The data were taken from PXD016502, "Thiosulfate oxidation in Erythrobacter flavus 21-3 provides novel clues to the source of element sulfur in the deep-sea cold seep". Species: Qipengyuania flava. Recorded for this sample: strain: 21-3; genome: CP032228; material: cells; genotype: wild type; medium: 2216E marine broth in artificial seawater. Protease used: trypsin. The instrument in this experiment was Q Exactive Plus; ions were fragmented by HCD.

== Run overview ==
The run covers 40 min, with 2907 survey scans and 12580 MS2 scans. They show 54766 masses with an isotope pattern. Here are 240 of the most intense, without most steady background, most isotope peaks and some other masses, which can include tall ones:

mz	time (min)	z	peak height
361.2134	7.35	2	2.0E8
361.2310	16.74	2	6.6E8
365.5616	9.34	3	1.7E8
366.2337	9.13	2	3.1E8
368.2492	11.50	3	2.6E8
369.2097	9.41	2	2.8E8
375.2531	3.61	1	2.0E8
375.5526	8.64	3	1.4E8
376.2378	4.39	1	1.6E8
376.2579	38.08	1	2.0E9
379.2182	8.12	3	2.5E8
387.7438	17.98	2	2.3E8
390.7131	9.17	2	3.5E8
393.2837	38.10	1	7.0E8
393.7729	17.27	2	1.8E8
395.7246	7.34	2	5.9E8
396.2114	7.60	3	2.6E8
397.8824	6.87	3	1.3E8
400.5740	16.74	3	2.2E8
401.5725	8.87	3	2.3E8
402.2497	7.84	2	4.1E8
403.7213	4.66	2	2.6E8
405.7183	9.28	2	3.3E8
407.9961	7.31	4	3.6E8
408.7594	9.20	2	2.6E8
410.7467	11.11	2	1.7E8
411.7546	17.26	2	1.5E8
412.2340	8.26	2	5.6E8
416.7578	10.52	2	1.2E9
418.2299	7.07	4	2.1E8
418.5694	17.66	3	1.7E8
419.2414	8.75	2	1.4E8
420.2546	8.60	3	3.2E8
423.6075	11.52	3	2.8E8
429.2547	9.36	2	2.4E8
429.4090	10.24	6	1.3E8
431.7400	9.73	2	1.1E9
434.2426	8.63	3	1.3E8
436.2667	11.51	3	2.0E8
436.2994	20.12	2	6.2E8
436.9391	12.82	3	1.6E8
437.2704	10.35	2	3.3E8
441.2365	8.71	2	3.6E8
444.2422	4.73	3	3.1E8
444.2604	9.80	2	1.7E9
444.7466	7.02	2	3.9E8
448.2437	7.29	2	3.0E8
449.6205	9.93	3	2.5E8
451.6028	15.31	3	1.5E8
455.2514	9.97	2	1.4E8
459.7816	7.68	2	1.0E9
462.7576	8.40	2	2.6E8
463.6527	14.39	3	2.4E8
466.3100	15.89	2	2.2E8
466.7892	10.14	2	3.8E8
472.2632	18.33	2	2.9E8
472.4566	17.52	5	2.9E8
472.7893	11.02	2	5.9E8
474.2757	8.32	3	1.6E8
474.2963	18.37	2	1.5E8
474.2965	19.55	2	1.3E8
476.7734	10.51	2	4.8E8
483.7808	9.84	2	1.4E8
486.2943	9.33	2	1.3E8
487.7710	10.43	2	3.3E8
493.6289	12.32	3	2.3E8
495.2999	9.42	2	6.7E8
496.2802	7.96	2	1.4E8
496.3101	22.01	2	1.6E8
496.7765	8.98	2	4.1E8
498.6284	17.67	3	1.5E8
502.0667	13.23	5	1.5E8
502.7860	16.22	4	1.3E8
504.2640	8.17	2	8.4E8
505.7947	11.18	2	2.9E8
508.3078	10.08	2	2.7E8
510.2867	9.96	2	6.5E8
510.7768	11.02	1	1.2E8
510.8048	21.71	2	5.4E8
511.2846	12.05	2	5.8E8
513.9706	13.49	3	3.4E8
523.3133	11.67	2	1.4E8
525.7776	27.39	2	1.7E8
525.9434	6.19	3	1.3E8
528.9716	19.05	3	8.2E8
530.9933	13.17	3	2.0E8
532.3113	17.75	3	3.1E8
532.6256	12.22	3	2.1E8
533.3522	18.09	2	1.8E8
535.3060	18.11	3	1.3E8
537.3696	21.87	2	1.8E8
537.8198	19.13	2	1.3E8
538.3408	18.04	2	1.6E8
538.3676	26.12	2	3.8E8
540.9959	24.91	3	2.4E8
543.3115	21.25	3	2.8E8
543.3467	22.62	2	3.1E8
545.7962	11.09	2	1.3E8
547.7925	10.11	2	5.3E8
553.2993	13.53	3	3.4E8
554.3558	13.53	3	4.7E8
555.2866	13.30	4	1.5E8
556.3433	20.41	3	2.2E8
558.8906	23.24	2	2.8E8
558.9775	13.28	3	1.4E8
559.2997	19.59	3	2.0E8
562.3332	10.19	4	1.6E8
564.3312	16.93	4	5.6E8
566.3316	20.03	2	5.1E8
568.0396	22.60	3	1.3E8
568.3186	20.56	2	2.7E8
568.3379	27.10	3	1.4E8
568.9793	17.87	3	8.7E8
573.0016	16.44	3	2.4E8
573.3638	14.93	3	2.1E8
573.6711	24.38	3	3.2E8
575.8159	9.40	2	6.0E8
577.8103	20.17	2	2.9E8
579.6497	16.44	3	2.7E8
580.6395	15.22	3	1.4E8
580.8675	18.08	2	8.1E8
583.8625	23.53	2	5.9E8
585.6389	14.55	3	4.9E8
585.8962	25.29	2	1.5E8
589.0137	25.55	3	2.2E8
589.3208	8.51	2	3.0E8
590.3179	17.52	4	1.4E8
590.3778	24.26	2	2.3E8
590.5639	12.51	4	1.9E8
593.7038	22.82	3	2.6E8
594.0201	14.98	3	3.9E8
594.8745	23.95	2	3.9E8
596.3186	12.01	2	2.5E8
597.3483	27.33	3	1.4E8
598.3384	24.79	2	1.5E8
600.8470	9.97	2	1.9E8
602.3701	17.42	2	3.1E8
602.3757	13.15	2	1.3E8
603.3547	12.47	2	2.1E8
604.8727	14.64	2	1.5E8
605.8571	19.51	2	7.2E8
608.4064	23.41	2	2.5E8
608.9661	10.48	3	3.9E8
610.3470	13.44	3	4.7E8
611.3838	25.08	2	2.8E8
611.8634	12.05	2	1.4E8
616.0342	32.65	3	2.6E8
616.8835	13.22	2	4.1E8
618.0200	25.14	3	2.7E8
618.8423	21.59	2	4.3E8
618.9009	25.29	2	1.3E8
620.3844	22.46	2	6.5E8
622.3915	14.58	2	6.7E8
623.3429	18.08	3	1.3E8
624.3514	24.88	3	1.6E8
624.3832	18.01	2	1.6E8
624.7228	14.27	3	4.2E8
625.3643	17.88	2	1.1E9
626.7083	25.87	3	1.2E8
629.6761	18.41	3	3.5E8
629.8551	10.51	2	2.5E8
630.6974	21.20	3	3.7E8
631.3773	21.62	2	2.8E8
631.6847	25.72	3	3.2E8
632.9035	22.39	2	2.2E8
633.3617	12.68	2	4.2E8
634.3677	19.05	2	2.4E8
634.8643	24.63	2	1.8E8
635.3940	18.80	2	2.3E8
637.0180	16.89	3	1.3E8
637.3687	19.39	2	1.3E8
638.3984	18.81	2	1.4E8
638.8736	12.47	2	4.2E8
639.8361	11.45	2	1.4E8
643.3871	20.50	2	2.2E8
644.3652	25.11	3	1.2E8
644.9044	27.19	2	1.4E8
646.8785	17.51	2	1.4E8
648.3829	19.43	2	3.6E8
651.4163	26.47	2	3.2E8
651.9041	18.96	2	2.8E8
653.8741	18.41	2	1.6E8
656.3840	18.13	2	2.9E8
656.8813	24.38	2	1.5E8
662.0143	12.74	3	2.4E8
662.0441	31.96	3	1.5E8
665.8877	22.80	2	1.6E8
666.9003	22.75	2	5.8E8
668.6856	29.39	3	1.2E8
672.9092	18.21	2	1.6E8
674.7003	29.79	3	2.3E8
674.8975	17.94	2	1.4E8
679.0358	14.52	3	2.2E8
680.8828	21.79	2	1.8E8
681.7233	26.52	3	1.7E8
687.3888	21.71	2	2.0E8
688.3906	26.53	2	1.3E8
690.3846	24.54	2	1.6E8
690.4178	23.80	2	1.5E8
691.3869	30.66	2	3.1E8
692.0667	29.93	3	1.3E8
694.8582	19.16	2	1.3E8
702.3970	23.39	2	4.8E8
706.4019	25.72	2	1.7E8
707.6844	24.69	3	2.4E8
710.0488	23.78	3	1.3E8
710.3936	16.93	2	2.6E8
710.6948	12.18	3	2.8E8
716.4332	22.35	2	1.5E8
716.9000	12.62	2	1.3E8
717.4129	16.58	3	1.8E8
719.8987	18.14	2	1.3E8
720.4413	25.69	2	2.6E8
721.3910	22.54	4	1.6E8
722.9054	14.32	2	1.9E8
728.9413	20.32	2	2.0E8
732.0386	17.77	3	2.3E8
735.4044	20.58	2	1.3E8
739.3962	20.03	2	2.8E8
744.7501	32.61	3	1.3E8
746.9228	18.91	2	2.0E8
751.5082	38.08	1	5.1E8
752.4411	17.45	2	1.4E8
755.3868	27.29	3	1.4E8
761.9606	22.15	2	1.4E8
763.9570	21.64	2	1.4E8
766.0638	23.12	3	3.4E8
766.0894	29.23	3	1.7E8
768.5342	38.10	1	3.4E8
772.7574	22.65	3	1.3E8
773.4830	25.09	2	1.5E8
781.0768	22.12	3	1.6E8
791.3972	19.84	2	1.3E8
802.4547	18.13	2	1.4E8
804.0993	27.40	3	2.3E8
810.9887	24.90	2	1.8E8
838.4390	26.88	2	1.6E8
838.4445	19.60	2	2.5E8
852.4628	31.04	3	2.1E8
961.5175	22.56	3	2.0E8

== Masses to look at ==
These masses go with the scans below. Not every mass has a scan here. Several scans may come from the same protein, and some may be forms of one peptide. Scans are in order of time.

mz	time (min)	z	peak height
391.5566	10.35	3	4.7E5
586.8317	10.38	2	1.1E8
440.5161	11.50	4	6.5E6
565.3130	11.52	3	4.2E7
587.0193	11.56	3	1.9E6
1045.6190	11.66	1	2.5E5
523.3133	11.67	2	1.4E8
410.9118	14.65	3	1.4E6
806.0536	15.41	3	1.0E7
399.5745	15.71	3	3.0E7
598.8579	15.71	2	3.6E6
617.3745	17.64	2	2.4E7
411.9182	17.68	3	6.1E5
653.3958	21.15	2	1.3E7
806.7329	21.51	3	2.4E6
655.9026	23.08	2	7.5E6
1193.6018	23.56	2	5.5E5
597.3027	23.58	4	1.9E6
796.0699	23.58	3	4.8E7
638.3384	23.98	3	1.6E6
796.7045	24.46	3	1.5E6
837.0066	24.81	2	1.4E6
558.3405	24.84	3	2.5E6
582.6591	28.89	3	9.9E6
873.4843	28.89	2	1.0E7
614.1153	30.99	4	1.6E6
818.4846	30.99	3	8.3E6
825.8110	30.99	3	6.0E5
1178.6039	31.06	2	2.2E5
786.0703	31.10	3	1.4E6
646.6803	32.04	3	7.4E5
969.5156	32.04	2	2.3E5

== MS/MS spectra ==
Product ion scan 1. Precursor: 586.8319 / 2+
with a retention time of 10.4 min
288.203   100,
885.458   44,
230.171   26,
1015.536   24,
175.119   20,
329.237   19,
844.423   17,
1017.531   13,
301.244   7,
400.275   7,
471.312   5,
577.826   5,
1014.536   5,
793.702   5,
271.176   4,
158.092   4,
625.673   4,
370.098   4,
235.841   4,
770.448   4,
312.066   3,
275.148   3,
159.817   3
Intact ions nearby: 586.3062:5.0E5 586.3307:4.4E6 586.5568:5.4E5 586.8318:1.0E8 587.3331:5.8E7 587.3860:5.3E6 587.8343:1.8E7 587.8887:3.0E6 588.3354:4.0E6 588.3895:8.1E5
Fragment matches: [(175.119, "y1"), (288.203, "y2"), (844.423, "y8"), (329.237, "b1"), (400.275, "b2"), (471.312, "b3"), (885.458, "b7"), (158.092, "y1-NH3"), (271.176, "y2-NH3"), (301.244, "a1"), (577.826, "precursor-H2O²⁺"), (230.171, "cleaved tag")]
Peptide candidates:
#1 [+229.1629]-VAAGQNDLR, firm, 99%

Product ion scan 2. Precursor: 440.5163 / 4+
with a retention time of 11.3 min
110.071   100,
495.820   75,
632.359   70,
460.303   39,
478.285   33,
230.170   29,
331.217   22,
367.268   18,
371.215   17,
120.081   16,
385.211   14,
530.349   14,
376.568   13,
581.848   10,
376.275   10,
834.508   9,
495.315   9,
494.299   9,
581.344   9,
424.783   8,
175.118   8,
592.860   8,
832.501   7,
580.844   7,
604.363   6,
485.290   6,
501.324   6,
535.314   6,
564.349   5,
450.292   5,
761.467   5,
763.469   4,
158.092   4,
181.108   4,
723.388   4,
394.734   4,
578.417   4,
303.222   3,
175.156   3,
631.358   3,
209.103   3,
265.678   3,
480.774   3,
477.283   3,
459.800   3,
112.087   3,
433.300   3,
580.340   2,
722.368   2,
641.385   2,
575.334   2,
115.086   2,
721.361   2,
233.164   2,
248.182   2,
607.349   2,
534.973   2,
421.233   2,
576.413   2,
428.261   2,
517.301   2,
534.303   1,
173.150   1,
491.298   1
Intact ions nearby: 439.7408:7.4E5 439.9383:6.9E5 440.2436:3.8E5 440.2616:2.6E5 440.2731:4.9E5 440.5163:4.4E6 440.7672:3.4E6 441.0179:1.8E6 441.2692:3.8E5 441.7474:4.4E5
Fragment matches: [(376.275, "y1"), (367.268, "y2²⁺"), (424.783, "y3²⁺"), (460.303, "y4²⁺"), (495.820, "y5²⁺"), (564.349, "y6²⁺"), (376.568, "y6³⁺"), (592.860, "y7²⁺"), (641.385, "y8²⁺"), (331.217, "b1"), (478.285, "b2"), (575.334, "b3"), (632.359, "b4"), (385.211, "b5²⁺"), (303.222, "a1"), (450.292, "a2"), (604.363, "a4"), (181.108, "int(HA-CO)"), (209.103, "int(HA)"), (110.071, "imm(H)"), (120.081, "imm(F)"), (230.170, "cleaved tag")]
Peptide candidates:
#1 [+229.1629]-TFPGHAADK[+229.1629]K[+229.1629], firm, 99%

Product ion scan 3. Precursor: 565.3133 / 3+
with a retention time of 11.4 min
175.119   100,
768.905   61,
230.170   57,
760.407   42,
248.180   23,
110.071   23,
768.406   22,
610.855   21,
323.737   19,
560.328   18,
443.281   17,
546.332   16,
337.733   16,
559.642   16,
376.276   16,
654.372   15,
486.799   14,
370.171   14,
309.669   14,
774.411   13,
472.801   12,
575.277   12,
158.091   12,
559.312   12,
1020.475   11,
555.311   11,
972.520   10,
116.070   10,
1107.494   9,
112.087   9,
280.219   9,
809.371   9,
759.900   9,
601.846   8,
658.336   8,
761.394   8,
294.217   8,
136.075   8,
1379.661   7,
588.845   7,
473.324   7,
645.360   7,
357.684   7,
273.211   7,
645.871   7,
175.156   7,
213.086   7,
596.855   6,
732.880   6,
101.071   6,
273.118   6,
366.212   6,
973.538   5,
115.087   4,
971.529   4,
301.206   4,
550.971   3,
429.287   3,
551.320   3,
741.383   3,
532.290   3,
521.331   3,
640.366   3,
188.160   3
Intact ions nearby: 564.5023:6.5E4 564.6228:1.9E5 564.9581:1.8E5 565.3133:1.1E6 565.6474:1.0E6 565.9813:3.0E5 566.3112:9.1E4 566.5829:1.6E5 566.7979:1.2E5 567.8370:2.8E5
Fragment matches: [(175.119, "y1"), (575.277, "y5"), (809.371, "y7"), (1020.475, "y9"), (1107.494, "y10"), (294.217, "b1²⁺"), (337.733, "b2²⁺"), (443.281, "b4²⁺"), (486.799, "b5²⁺"), (560.328, "b6²⁺"), (610.855, "b7²⁺"), (654.372, "b8²⁺"), (760.407, "b10²⁺"), (158.091, "y1-NH3"), (273.118, "y2-NH3"), (370.171, "y3-NH3"), (551.320, "b6-H2O²⁺"), (601.846, "b7-H2O²⁺"), (645.360, "b8-H2O²⁺"), (559.312, "precursor-H2O³⁺"), (559.642, "precursor-NH3³⁺"), (213.086, "int(PD)"), (112.087, "imm(R-NH3)"), (230.170, "cleaved tag")]
Peptide candidates:
#1 [+229.1629]-K[+229.1629]SPNSFTSPDR, firm, 99%

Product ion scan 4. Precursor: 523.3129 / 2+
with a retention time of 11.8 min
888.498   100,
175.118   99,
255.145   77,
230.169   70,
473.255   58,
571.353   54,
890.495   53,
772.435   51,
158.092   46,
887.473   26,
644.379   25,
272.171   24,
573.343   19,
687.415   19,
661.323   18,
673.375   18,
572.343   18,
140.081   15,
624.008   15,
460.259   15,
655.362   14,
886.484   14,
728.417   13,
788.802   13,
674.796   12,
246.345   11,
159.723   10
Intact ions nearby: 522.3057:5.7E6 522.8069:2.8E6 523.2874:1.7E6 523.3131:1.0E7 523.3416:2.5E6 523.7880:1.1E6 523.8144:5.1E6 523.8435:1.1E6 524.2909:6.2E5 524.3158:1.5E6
Fragment matches: [(175.118, "y1"), (687.415, "y6"), (460.259, "b2"), (573.343, "b3"), (644.379, "b4"), (772.435, "b5"), (158.092, "y1-NH3"), (230.169, "cleaved tag")]
Peptide candidates:
#1 [+229.1629]-ETIAQVR, good, 90%

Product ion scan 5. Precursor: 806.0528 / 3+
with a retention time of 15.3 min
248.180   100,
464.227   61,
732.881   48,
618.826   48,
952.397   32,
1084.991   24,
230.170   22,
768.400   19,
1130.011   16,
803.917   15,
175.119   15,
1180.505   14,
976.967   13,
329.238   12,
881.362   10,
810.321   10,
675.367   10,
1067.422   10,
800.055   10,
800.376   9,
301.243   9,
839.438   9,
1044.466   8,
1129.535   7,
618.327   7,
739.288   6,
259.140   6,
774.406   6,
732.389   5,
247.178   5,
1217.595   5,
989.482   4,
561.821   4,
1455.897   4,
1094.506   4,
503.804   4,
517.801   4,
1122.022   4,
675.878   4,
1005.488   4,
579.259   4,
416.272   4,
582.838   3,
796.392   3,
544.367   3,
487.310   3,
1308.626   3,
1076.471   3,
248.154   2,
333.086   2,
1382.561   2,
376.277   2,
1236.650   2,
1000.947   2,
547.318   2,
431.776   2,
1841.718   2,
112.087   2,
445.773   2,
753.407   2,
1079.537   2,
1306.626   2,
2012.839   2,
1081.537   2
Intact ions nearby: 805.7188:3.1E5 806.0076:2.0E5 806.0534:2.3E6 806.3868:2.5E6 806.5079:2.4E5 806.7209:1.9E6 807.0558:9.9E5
Fragment matches: none made
Peptide candidates: unknown

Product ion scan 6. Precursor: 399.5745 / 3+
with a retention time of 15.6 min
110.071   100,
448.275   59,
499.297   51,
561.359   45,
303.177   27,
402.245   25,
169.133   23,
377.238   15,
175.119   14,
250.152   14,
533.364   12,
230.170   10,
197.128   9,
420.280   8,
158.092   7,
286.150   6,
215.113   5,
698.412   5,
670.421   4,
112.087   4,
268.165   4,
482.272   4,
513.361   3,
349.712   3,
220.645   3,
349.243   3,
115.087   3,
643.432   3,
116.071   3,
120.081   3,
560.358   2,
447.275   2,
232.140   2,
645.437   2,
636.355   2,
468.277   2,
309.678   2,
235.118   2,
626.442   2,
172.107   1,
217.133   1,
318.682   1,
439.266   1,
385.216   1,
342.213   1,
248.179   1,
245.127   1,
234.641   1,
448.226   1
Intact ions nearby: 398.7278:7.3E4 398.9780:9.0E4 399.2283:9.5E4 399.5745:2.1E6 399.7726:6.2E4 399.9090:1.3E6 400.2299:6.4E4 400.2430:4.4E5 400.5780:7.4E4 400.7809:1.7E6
Fragment matches: [(175.119, "y1"), (232.140, "y2"), (303.177, "y3"), (402.245, "y4"), (499.297, "y5"), (250.152, "y5²⁺"), (636.355, "y6"), (318.682, "y6²⁺"), (377.238, "b1"), (448.275, "b2"), (561.359, "b3"), (698.412, "b4"), (349.712, "b4²⁺"), (158.092, "y1-NH3"), (215.113, "y2-NH3"), (286.150, "y3-NH3"), (385.216, "y4-NH3"), (482.272, "y5-NH3"), (349.243, "a1"), (420.280, "a2"), (533.364, "a3"), (670.421, "a4"), (169.133, "int(PV-CO)"), (197.128, "int(PV)"), (235.118, "int(HP)"), (268.165, "int(PVA)"), (110.071, "imm(H)"), (112.087, "imm(R-NH3)"), (120.081, "imm(F)"), (230.170, "cleaved tag")]
Peptide candidates:
#1 [+229.1629]-FAIHPVAGR, firm, 99%

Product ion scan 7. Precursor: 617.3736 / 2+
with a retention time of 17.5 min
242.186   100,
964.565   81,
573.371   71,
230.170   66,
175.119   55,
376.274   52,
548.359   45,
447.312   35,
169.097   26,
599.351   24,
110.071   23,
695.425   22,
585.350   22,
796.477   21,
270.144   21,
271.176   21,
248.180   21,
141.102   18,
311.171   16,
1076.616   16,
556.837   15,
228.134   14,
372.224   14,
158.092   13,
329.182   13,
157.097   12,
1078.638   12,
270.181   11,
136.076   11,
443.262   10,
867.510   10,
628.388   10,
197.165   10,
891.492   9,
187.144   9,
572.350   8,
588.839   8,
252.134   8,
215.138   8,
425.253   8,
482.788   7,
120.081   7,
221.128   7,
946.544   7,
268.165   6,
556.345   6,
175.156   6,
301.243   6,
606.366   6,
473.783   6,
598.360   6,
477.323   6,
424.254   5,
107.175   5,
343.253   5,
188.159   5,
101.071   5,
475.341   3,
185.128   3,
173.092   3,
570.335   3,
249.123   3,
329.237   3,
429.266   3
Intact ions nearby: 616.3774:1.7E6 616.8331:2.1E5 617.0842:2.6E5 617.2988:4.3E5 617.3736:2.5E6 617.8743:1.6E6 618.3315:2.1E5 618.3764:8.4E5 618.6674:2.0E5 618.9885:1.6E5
Fragment matches: [(376.274, "y1"), (477.323, "y2"), (606.366, "y3"), (891.492, "y6"), (343.253, "b1"), (628.388, "b4"), (230.170, "cleaved tag")]
Peptide candidates:
#1 [+229.1629]-LGLDETK[+229.1629], good, 90%

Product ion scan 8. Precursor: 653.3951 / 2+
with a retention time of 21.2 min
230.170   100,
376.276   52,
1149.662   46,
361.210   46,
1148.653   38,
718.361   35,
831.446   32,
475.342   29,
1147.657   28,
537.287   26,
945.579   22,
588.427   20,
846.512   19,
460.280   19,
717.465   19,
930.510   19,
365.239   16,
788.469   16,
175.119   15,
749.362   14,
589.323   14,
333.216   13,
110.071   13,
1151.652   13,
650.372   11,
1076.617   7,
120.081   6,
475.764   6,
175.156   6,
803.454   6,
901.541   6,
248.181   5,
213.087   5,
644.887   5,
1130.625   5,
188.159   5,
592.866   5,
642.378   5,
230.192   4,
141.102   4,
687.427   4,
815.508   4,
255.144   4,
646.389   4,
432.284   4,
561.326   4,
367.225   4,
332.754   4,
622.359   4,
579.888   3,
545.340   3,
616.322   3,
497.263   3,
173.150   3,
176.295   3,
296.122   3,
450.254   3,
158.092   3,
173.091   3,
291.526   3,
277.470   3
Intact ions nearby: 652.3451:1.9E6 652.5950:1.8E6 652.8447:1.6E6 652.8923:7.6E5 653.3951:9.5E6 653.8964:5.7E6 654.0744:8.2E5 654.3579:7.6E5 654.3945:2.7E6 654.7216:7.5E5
Fragment matches: [(376.276, "y1"), (475.342, "y2"), (588.427, "y3"), (717.465, "y4"), (846.512, "y5"), (945.579, "y6"), (361.210, "b1"), (460.280, "b2"), (589.323, "b3"), (718.361, "b4"), (831.446, "b5"), (930.510, "b6"), (333.216, "a1"), (432.284, "a2"), (561.326, "a3"), (803.454, "a5"), (644.887, "precursor-NH3²⁺"), (230.170, "cleaved tag")]
Peptide candidates:
#1 [+229.1629]-MVEEIVK[+229.1629], firm, 99%

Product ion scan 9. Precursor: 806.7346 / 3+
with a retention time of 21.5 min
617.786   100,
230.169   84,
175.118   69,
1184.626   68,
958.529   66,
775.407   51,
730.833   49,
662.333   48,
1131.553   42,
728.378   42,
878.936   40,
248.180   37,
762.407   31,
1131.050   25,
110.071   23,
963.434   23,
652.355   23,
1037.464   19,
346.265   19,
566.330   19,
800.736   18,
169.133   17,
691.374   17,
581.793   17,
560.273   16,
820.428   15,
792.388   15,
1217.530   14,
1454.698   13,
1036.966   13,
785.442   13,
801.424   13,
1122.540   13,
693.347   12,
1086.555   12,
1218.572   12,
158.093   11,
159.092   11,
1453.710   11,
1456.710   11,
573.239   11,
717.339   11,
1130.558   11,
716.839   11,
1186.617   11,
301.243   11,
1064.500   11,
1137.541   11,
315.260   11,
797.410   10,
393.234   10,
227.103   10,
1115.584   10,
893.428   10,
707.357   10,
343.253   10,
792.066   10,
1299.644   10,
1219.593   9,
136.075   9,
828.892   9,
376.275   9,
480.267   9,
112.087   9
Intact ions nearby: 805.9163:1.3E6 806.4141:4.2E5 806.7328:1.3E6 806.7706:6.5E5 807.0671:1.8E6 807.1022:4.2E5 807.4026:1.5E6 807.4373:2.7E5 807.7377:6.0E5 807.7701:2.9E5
Fragment matches: [(175.118, "y1"), (691.374, "y7"), (762.407, "y8"), (958.529, "y10"), (1184.626, "y12"), (1299.644, "y13"), (728.378, "y14²⁺"), (878.936, "y16²⁺"), (662.333, "b3"), (963.434, "b5"), (560.273, "b6²⁺"), (617.786, "b7²⁺"), (730.833, "b9²⁺"), (828.892, "b11²⁺"), (1122.540, "b18²⁺"), (158.093, "y1-NH3"), (1036.966, "y18-NH3²⁺"), (1217.530, "b7-NH3"), (1064.500, "b17-NH3²⁺"), (301.243, "a1"), (800.736, "precursor-H2O³⁺"), (227.103, "int(PE)"), (573.239, "int(DWDR)"), (112.087, "imm(R-NH3)"), (159.092, "imm(W)"), (230.169, "cleaved tag"), (1037.464, "y18-NH3²⁺ isotope")]
Peptide candidates:
#1 [+229.1629]-VW[+31.9898]DWDRDPEPVAGATSTVR, tentative, 40%

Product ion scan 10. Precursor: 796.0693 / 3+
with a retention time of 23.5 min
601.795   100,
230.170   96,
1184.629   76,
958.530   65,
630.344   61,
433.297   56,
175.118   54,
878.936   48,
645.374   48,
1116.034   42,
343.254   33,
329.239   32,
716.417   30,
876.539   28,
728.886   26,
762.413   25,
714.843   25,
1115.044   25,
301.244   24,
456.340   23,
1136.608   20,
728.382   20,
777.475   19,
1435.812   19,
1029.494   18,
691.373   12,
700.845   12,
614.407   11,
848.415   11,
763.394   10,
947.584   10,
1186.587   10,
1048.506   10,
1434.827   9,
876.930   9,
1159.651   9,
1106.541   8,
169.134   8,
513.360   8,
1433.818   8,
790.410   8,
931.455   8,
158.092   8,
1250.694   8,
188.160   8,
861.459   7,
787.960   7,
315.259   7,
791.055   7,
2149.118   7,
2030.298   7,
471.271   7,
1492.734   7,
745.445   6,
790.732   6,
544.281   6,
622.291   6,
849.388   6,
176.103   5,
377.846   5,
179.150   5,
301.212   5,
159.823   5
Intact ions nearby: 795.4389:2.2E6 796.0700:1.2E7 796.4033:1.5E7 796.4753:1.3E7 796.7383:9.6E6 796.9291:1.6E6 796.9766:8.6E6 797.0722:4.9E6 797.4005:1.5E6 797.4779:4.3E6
Fragment matches: [(175.118, "y1"), (691.373, "y7"), (762.413, "y8"), (958.530, "y10"), (1184.629, "y12"), (728.382, "y14²⁺"), (878.936, "y16²⁺"), (1029.494, "y18²⁺"), (329.239, "b1"), (630.344, "b3"), (931.455, "b5"), (544.281, "b6²⁺"), (601.795, "b7²⁺"), (714.843, "b9²⁺"), (848.415, "b12²⁺"), (876.930, "b13²⁺"), (1106.541, "b18²⁺"), (158.092, "y1-NH3"), (1048.506, "b17-NH3²⁺"), (301.244, "a1"), (230.170, "cleaved tag"), (728.886, "y14²⁺ isotope")]
Peptide candidates:
#1 [+229.1629]-VWDWDRDPEPVAGATSTVR, firm, 99%
Likely also present: [+229.1629]-LLGTYVAPDGK[+229.1629], charge 2, m/z 796.48; its peaks: y2 433.297, b2 456.340, b3 513.360, b4 614.407, y4 645.374, y5 716.417, b5 777.475, b6 876.539, y9 1136.608, b9 1159.651

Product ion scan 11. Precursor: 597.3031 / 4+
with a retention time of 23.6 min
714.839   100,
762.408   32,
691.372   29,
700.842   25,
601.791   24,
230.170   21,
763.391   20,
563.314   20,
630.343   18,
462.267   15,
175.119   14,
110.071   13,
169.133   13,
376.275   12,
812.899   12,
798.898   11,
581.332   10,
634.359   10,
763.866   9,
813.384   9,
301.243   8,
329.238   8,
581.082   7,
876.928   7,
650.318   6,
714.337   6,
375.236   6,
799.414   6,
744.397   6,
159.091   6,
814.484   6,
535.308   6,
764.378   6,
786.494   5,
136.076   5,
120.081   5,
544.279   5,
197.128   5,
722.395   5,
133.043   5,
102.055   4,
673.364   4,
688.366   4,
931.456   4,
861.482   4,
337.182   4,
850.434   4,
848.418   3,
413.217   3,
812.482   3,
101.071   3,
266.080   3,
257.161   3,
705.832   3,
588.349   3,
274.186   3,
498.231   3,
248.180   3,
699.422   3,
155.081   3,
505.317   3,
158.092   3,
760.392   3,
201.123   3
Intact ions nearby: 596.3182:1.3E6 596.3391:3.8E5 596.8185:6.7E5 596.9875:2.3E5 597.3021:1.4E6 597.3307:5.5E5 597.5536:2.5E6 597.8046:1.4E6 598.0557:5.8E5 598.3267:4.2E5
Same neutral mass as scan 10, in a different charge state and at about the same time. Shared peaks include scan 10's b6²⁺, b7²⁺, b9²⁺, b12²⁺, b13²⁺, y1, y7 and y8.
Fragment matches: [(175.119, "y1"), (274.186, "y2"), (375.236, "y3"), (462.267, "y4"), (563.314, "y5"), (691.372, "y7"), (762.408, "y8"), (861.482, "y9"), (329.238, "b1"), (630.343, "b3"), (931.456, "b5"), (544.279, "b6²⁺"), (601.791, "b7²⁺"), (650.318, "b8²⁺"), (714.839, "b9²⁺"), (812.899, "b11²⁺"), (848.418, "b12²⁺"), (876.928, "b13²⁺"), (158.092, "y1-NH3"), (257.161, "y2-NH3"), (673.364, "y7-H2O"), (337.182, "y7-H2O²⁺"), (744.397, "y8-H2O"), (705.832, "b9-H2O²⁺"), (301.243, "a1"), (169.133, "int(PV-CO)"), (197.128, "int(PV)"), (201.123, "int(TV)"), (498.231, "int(RDPE)"), (102.055, "imm(E)"), (159.091, "imm(W)"), (230.170, "cleaved tag")]
Peptide candidates:
#1 [+229.1629]-VWDWDRDPEPVAGATSTVR, firm, 99%

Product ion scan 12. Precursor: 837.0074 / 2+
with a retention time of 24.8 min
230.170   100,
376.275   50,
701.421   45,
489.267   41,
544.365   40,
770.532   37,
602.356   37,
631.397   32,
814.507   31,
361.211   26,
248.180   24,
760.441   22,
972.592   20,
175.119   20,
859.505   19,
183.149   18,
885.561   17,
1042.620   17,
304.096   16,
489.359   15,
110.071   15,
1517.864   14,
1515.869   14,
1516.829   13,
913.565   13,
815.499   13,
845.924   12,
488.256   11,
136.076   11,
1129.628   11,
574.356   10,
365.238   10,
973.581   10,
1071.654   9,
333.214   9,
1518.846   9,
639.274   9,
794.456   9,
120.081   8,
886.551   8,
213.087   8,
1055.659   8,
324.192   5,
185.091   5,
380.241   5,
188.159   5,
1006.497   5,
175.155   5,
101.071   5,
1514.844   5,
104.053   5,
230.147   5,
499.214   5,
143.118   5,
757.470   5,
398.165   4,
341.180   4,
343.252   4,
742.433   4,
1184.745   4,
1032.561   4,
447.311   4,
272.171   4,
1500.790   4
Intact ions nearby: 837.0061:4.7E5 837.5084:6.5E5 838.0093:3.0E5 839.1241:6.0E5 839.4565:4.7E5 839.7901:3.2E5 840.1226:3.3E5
Fragment matches: [(376.275, "y1"), (447.311, "y2"), (544.365, "y3"), (631.397, "y4"), (760.441, "y5"), (859.505, "y6"), (972.592, "y7"), (1071.654, "y8"), (1184.745, "y9"), (361.211, "b1"), (489.267, "b2"), (602.356, "b3"), (701.421, "b4"), (814.507, "b5"), (913.565, "b6"), (1042.620, "b7"), (742.433, "y5-H2O"), (333.214, "a1"), (574.356, "a3"), (185.091, "int(SP)"), (101.071, "imm(Q)"), (104.053, "imm(M)"), (230.170, "cleaved tag")]
Peptide candidates:
#1 [+229.1629]-MQLVIVESPAK[+229.1629], firm, 99%

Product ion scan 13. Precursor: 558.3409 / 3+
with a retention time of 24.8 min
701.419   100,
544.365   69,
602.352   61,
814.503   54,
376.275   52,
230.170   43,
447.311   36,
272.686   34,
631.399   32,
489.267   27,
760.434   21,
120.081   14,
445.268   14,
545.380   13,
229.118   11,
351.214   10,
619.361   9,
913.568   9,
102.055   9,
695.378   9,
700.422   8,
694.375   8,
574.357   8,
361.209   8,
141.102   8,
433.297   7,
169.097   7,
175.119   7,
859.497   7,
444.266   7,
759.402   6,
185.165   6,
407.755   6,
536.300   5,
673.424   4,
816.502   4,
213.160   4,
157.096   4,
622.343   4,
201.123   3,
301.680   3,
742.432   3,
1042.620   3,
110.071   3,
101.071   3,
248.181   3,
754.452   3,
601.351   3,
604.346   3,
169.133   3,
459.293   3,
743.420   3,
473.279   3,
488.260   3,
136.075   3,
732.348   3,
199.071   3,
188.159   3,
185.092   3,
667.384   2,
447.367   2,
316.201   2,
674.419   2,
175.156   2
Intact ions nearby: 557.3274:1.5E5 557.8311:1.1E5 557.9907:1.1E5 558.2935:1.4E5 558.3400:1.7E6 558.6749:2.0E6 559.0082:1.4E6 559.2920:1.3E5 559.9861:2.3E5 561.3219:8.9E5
The same neutral mass as scan 12, in a different charge state and at about the same time. Recurring here: that scan's b6, b7, y1, y2, y3, y4, y5 and y6.
Fragment matches: [(376.275, "y1"), (447.311, "y2"), (544.365, "y3"), (272.686, "y3²⁺"), (631.399, "y4"), (316.201, "y4²⁺"), (760.434, "y5"), (859.497, "y6"), (361.209, "b1"), (489.267, "b2"), (602.352, "b3"), (701.419, "b4"), (814.503, "b5"), (913.568, "b6"), (1042.620, "b7"), (742.432, "y5-H2O"), (743.420, "y5-NH3"), (574.357, "a3"), (673.424, "a4"), (141.102, "int(PA-CO)"), (157.096, "int(SP-CO)"), (169.097, "int(PA)"), (185.092, "int(SP)"), (185.165, "int(LV-CO)"), (201.123, "int(VE-CO)"), (213.160, "int(LV)"), (229.118, "int(VE)"), (101.071, "imm(Q)"), (102.055, "imm(E)"), (230.170, "cleaved tag")]
Peptide candidates:
#1 [+229.1629]-MQLVIVESPAK[+229.1629], firm, 99%

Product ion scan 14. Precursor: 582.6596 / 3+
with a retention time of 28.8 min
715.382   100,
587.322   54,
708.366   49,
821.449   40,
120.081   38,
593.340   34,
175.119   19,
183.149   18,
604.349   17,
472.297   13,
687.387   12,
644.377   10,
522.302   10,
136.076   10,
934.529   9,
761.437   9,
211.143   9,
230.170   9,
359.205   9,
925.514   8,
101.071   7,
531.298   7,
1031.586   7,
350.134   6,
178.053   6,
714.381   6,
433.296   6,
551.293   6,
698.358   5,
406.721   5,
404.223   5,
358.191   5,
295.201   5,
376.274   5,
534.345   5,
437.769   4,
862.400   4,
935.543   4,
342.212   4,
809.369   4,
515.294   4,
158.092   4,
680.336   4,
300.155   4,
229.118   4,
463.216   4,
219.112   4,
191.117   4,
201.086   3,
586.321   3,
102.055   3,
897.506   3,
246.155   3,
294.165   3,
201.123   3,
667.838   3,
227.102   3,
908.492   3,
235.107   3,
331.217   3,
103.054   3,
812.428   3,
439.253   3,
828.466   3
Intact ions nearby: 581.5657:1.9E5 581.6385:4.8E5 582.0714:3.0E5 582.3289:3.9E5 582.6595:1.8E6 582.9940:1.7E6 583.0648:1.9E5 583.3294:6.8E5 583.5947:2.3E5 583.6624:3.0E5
Fragment matches: [(175.119, "y1"), (246.155, "y2"), (522.302, "y4"), (593.340, "y5"), (708.366, "y6"), (821.449, "y7"), (934.529, "y8"), (1031.586, "y9"), (472.297, "b2"), (587.322, "b3"), (715.382, "b4"), (812.428, "b5"), (925.514, "b6"), (158.092, "y1-NH3"), (342.212, "y3-NH3"), (698.358, "b4-NH3"), (908.492, "b6-NH3"), (331.217, "a1"), (687.387, "a4"), (183.149, "int(PL-CO)"), (201.123, "int(LD-CO)"), (211.143, "int(PL)"), (229.118, "int(LD)"), (235.107, "int(AY)"), (300.155, "int(IDA)"), (350.134, "int(DAY)"), (439.253, "int(PLID)"), (463.216, "int(IDAY)"), (101.071, "imm(Q)"), (102.055, "imm(E)"), (136.076, "imm(Y)"), (230.170, "cleaved tag")]
Peptide candidates:
#1 [+229.1629]-ELDQPLIDAYLAR, firm, 99%

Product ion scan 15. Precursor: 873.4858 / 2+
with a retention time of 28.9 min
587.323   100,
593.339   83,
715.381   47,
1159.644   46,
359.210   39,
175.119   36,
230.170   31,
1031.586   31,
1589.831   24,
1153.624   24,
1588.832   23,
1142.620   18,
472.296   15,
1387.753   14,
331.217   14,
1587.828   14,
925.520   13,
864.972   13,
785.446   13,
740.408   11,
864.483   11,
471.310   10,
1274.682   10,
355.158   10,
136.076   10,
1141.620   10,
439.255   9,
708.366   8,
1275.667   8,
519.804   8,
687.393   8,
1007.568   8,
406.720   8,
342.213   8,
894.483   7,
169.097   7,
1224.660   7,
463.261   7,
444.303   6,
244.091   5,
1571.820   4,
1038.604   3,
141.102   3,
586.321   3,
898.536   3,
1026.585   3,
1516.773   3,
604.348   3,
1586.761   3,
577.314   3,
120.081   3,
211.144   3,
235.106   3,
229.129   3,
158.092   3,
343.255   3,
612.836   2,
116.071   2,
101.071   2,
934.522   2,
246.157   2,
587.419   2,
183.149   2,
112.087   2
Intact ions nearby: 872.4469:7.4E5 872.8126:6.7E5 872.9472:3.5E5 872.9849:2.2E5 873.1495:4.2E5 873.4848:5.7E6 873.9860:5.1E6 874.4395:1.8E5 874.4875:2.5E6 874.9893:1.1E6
The same neutral mass as scan 14, at another charge and at about the same time. Recurring here: that scan's b4, b6, y1, y2, y5, y6, y8 and y9.
Fragment matches: [(175.119, "y1"), (246.157, "y2"), (593.339, "y5"), (708.366, "y6"), (934.522, "y8"), (1031.586, "y9"), (1159.644, "y10"), (1274.682, "y11"), (359.210, "b1"), (472.296, "b2"), (587.323, "b3"), (715.381, "b4"), (925.520, "b6"), (1038.604, "b7"), (1153.624, "b8"), (1224.660, "b9"), (158.092, "y1-NH3"), (229.129, "y2-NH3"), (342.213, "y3-NH3"), (1141.620, "y10-H2O"), (1142.620, "y10-NH3"), (331.217, "a1"), (444.303, "a2"), (864.483, "precursor-H2O²⁺"), (864.972, "precursor-NH3²⁺"), (183.149, "int(PL-CO)"), (211.144, "int(PL)"), (235.106, "int(AY)"), (244.091, "int(DQ)"), (439.255, "int(PLID)"), (101.071, "imm(Q)"), (112.087, "imm(R-NH3)"), (136.076, "imm(Y)"), (230.170, "cleaved tag")]
Peptide candidates:
#1 [+229.1629]-ELDQPLIDAYLAR, firm, 99%

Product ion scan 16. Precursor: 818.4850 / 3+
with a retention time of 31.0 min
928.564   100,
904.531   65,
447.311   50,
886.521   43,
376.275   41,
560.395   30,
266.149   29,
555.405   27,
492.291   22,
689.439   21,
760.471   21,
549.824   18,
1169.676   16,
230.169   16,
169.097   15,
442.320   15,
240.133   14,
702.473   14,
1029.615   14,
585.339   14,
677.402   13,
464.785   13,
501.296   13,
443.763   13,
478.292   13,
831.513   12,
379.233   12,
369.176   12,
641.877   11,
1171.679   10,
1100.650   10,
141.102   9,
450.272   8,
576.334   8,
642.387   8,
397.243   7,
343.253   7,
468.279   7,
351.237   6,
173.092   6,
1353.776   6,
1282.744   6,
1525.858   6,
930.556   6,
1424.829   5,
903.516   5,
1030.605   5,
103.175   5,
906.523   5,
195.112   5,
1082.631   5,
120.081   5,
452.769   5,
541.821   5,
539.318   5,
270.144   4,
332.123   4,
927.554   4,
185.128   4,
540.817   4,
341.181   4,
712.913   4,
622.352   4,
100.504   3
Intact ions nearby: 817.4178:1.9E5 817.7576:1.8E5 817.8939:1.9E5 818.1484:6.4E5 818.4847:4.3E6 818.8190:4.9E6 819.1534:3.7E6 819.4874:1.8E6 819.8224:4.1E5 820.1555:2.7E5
Fragment matches: [(376.275, "y1"), (447.311, "y2"), (560.395, "y3"), (689.439, "y4"), (760.471, "y5"), (831.513, "y6"), (928.564, "y7"), (464.785, "y7²⁺"), (1029.615, "y8"), (1100.650, "y9"), (1171.679, "y10"), (343.253, "b1"), (442.320, "b2"), (555.405, "b3"), (702.473, "b4"), (904.531, "b6"), (1169.676, "b9"), (1282.744, "b10"), (1353.776, "b11"), (1424.829, "b12"), (1525.858, "b13"), (1082.631, "y9-H2O"), (541.821, "y9-H2O²⁺"), (886.521, "b6-H2O"), (141.102, "int(PA-CO)"), (169.097, "int(PA)"), (173.092, "int(AT)"), (185.128, "int(AL)"), (195.112, "int(PP)"), (240.133, "int(PAA)"), (266.149, "int(PPA)"), (270.144, "int(ATP)"), (341.181, "int(AATP)"), (369.176, "int(PAAE)"), (379.233, "int(PPAL)"), (450.272, "int(PPALA)"), (120.081, "imm(F)"), (230.169, "cleaved tag")]
Peptide candidates:
#1 [+229.1629]-IVIFDSPPALAATPAAELAK[+229.1629], firm, 99%

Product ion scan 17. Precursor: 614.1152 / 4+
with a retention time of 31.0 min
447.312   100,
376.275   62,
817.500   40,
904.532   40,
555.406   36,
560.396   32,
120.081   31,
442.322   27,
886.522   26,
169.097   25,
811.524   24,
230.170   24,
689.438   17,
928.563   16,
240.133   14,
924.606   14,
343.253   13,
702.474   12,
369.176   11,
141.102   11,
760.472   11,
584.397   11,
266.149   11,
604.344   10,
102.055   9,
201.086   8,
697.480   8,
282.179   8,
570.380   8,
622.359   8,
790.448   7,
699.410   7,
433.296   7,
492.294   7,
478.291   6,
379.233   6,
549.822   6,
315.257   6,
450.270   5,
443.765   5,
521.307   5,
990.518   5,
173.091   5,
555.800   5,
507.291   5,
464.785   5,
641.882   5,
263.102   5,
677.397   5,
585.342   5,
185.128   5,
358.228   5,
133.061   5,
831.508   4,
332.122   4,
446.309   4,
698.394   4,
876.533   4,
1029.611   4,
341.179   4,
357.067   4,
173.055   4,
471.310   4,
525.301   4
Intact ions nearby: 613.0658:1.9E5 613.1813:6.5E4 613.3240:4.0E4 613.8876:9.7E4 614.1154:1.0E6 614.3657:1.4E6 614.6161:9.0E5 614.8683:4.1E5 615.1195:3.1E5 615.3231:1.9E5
The same neutral mass as scan 16, at another charge and at about the same time. Recurring here: scan 16's y2, y3, y4, y5, y6, y7, y7²⁺ and y8.
Fragment matches: [(376.275, "y1"), (447.312, "y2"), (560.396, "y3"), (689.438, "y4"), (760.472, "y5"), (831.508, "y6"), (928.563, "y7"), (464.785, "y7²⁺"), (1029.611, "y8"), (343.253, "b1"), (442.322, "b2"), (555.406, "b3"), (702.474, "b4"), (817.500, "b5"), (904.532, "b6"), (886.522, "b6-H2O"), (315.257, "a1"), (876.533, "a6"), (141.102, "int(PA-CO)"), (169.097, "int(PA)"), (173.091, "int(AT)"), (185.128, "int(AL)"), (201.086, "int(AE)"), (240.133, "int(PAA)"), (263.102, "int(FD)"), (266.149, "int(PPA)"), (282.179, "int(PAL)"), (341.179, "int(AATP)"), (369.176, "int(PAAE)"), (379.233, "int(PPAL)"), (450.270, "int(PPALA)"), (521.307, "int(PPALAA)"), (525.301, "int(PALAAT)"), (102.055, "imm(E)"), (120.081, "imm(F)"), (230.170, "cleaved tag")]
Peptide candidates:
#1 [+229.1629]-IVIFDSPPALAATPAAELAK[+229.1629], firm, 99%

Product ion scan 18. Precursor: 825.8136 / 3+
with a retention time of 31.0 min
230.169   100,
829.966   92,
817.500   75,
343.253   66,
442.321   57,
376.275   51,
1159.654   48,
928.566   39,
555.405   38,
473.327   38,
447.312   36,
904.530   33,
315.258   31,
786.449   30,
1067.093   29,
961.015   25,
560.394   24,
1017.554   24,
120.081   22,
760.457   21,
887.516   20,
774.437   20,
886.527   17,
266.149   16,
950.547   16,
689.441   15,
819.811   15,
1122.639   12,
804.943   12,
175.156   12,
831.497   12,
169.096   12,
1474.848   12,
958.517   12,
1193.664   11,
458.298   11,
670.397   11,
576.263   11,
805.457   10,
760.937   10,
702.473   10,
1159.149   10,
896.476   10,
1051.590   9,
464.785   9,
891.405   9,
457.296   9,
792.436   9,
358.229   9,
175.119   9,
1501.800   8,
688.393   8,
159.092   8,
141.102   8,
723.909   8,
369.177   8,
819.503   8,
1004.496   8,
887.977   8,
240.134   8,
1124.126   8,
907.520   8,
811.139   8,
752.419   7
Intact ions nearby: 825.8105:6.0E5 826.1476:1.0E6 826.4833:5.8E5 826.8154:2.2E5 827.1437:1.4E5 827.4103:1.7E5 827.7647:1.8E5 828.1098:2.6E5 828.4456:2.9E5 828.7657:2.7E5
Fragment matches: none made
Peptide candidates: unidentified

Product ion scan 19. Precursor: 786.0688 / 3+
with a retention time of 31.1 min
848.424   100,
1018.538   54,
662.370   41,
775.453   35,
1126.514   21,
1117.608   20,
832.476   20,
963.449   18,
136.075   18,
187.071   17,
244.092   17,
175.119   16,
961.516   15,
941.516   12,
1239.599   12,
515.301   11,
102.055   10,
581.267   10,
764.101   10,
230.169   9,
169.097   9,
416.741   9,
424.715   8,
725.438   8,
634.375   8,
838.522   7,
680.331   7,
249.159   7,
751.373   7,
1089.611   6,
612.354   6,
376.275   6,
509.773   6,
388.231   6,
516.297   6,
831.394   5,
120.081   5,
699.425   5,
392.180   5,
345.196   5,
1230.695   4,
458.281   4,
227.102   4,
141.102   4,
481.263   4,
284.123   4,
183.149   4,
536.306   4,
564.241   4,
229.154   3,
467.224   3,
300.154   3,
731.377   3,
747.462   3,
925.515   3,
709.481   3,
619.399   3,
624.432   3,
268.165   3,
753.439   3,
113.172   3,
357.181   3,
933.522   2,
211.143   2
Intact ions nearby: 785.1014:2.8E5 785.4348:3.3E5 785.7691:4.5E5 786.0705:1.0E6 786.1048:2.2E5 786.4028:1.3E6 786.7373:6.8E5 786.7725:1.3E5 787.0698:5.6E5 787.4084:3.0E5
Fragment matches: [(175.119, "y1"), (467.224, "y3"), (581.267, "y4"), (680.331, "y5"), (751.373, "y6"), (848.424, "y7"), (424.715, "y7²⁺"), (963.449, "y8"), (1126.514, "y9"), (1239.599, "y10"), (345.196, "b1"), (458.281, "b2"), (515.301, "b3"), (662.370, "b4"), (775.453, "b5"), (832.476, "b6"), (961.516, "b7"), (1018.538, "b8"), (1117.608, "b9"), (1230.695, "b10"), (564.241, "y4-NH3"), (831.394, "y7-NH3"), (634.375, "a4"), (747.462, "a5"), (933.522, "a7"), (1089.611, "a9"), (141.102, "int(PA-CO)"), (169.097, "int(PA)"), (187.071, "int(GE)"), (244.092, "int(GEG)"), (268.165, "int(PAV)"), (284.123, "int(DPA)"), (300.154, "int(LGE)"), (392.180, "int(LYD)"), (102.055, "imm(E)"), (120.081, "imm(F)"), (136.075, "imm(Y)"), (230.169, "cleaved tag")]
Peptide candidates:
#1 [+229.1629]-DLGFLGEGVLYDPAVNYER, firm, 99%

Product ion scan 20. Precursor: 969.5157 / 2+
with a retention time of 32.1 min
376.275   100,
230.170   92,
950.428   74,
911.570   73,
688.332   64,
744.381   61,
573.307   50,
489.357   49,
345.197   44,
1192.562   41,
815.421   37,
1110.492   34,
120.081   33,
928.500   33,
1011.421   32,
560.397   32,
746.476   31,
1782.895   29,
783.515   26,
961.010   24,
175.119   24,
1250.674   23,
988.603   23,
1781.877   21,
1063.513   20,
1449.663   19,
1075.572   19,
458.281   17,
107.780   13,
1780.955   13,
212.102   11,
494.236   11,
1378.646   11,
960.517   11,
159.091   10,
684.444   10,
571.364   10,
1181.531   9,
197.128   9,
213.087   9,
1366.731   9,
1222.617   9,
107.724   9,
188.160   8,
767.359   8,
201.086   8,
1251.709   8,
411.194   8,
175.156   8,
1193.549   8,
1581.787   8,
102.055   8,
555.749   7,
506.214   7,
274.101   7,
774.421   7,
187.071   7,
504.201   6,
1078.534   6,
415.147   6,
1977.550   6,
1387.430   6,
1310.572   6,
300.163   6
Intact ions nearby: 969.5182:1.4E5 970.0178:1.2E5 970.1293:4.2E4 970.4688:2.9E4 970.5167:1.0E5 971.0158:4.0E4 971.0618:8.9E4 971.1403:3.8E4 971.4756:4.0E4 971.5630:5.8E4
Fragment matches: [(376.275, "y1"), (489.357, "y2"), (560.397, "y3"), (746.476, "y4"), (988.603, "y6"), (345.197, "b1"), (458.281, "b2"), (573.307, "b3"), (688.332, "b4"), (950.428, "b6"), (1063.513, "b7"), (1192.562, "b8"), (1378.646, "b9"), (1449.663, "b10"), (960.517, "precursor-H2O²⁺"), (961.010, "precursor-NH3²⁺"), (102.055, "imm(E)"), (120.081, "imm(F)"), (159.091, "imm(W)"), (230.170, "cleaved tag")]
Peptide candidates:
#1 [+229.1629]-DLDDFDLEWALK[+229.1629], firm, 99%
Likely also present: [+229.1629]-M[+15.9949]QFDDEVAETSDAFFLAPLC[+57.0215]QAR, charge 3, m/z 969.45; its peaks: y1 175.119, y6 744.381, b4 767.359, y7 815.421, y8 928.500, b6 1011.421, y9 1075.572, b7 1110.492, b8 1181.531, b9 1310.572

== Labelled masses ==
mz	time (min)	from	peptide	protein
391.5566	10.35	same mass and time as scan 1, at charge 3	[+229.1629]-VAAGQNDLR	Type I secretion protein TolC (A0A5P6N8S0)
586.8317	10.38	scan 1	[+229.1629]-VAAGQNDLR	Type I secretion protein TolC (A0A5P6N8S0)
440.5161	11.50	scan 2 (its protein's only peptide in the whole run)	[+229.1629]-TFPGHAADK[+229.1629]K[+229.1629]	rpsS (rests on one peptide)
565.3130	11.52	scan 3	[+229.1629]-K[+229.1629]SPNSFTSPDR	Type I secretion protein TolC (A0A5P6N8S0)
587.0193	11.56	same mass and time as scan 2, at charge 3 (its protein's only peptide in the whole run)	[+229.1629]-TFPGHAADK[+229.1629]K[+229.1629]	rpsS (rests on one peptide)
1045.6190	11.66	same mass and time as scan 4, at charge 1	[+229.1629]-ETIAQVR	Type I secretion protein TolC (A0A5P6N8S0)
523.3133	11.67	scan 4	[+229.1629]-ETIAQVR	Type I secretion protein TolC (A0A5P6N8S0)
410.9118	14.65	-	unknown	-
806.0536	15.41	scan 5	unknown	-
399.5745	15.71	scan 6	[+229.1629]-FAIHPVAGR	pntB
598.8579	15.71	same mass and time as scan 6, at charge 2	[+229.1629]-FAIHPVAGR	pntB
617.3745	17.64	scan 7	[+229.1629]-LGLDETK[+229.1629]	non-specific protein-tyrosine kinase (A0A5P6NF80)
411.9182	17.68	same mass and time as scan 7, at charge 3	[+229.1629]-LGLDETK[+229.1629]	non-specific protein-tyrosine kinase (A0A5P6NF80)
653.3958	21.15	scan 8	[+229.1629]-MVEEIVK[+229.1629]	pntB
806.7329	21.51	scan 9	[+229.1629]-VW[+31.9898]DWDRDPEPVAGATSTVR (only a guess)	Type I secretion protein TolC (A0A5P6N8S0), if the peptide is right
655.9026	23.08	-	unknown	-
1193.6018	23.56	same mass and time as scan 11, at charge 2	[+229.1629]-VWDWDRDPEPVAGATSTVR	Type I secretion protein TolC (A0A5P6N8S0)
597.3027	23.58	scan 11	[+229.1629]-VWDWDRDPEPVAGATSTVR	Type I secretion protein TolC (A0A5P6N8S0)
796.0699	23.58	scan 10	[+229.1629]-VWDWDRDPEPVAGATSTVR	Type I secretion protein TolC (A0A5P6N8S0)
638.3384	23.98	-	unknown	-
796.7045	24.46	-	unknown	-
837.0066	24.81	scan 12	[+229.1629]-MQLVIVESPAK[+229.1629]	topA
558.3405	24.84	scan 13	[+229.1629]-MQLVIVESPAK[+229.1629]	topA
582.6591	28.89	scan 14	[+229.1629]-ELDQPLIDAYLAR	topA
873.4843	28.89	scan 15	[+229.1629]-ELDQPLIDAYLAR	topA
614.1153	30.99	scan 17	[+229.1629]-IVIFDSPPALAATPAAELAK[+229.1629]	non-specific protein-tyrosine kinase (A0A5P6NF80)
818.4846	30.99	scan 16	[+229.1629]-IVIFDSPPALAATPAAELAK[+229.1629]	non-specific protein-tyrosine kinase (A0A5P6NF80)
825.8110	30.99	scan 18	unknown	-
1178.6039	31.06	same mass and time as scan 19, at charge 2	[+229.1629]-DLGFLGEGVLYDPAVNYER	Type I secretion protein TolC (A0A5P6N8S0)
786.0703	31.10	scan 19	[+229.1629]-DLGFLGEGVLYDPAVNYER	Type I secretion protein TolC (A0A5P6N8S0)
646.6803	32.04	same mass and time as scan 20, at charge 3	[+229.1629]-DLDDFDLEWALK[+229.1629]	topA
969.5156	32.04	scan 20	[+229.1629]-DLDDFDLEWALK[+229.1629]	topA

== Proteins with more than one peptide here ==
- Scans 1, 3, 4, 10, 11 and 19: 5 peptides of Type I secretion protein TolC (D0Y83_03060, A0A5P6N8S0, Qipengyuania flava). These scans cover residues 79-89, 118-126, 341-347, 430-448 and 453-471 of its 491 residues. Scan 9 may belong here too.
- Scans 6 and 8: 2 peptides of NAD(P) transhydrogenase subunit beta (pntB, A0A3T1CH64, Qipengyuania flava). These scans cover residues 401-409 and 514-520 of its 523 residues.
- Scans 7, 16 and 17: 2 peptides of non-specific protein-tyrosine kinase (D0Y83_11615, A0A5P6NF80, Qipengyuania flava). These scans cover residues 203-209 and 270-289 of its 345 residues.
- Scans 12, 13, 14, 15 and 20: 3 peptides of DNA topoisomerase 1 (topA, A0A5P6NDK6, Qipengyuania flava). These scans cover residues 1-11, 128-140 and 678-689 of its 863 residues.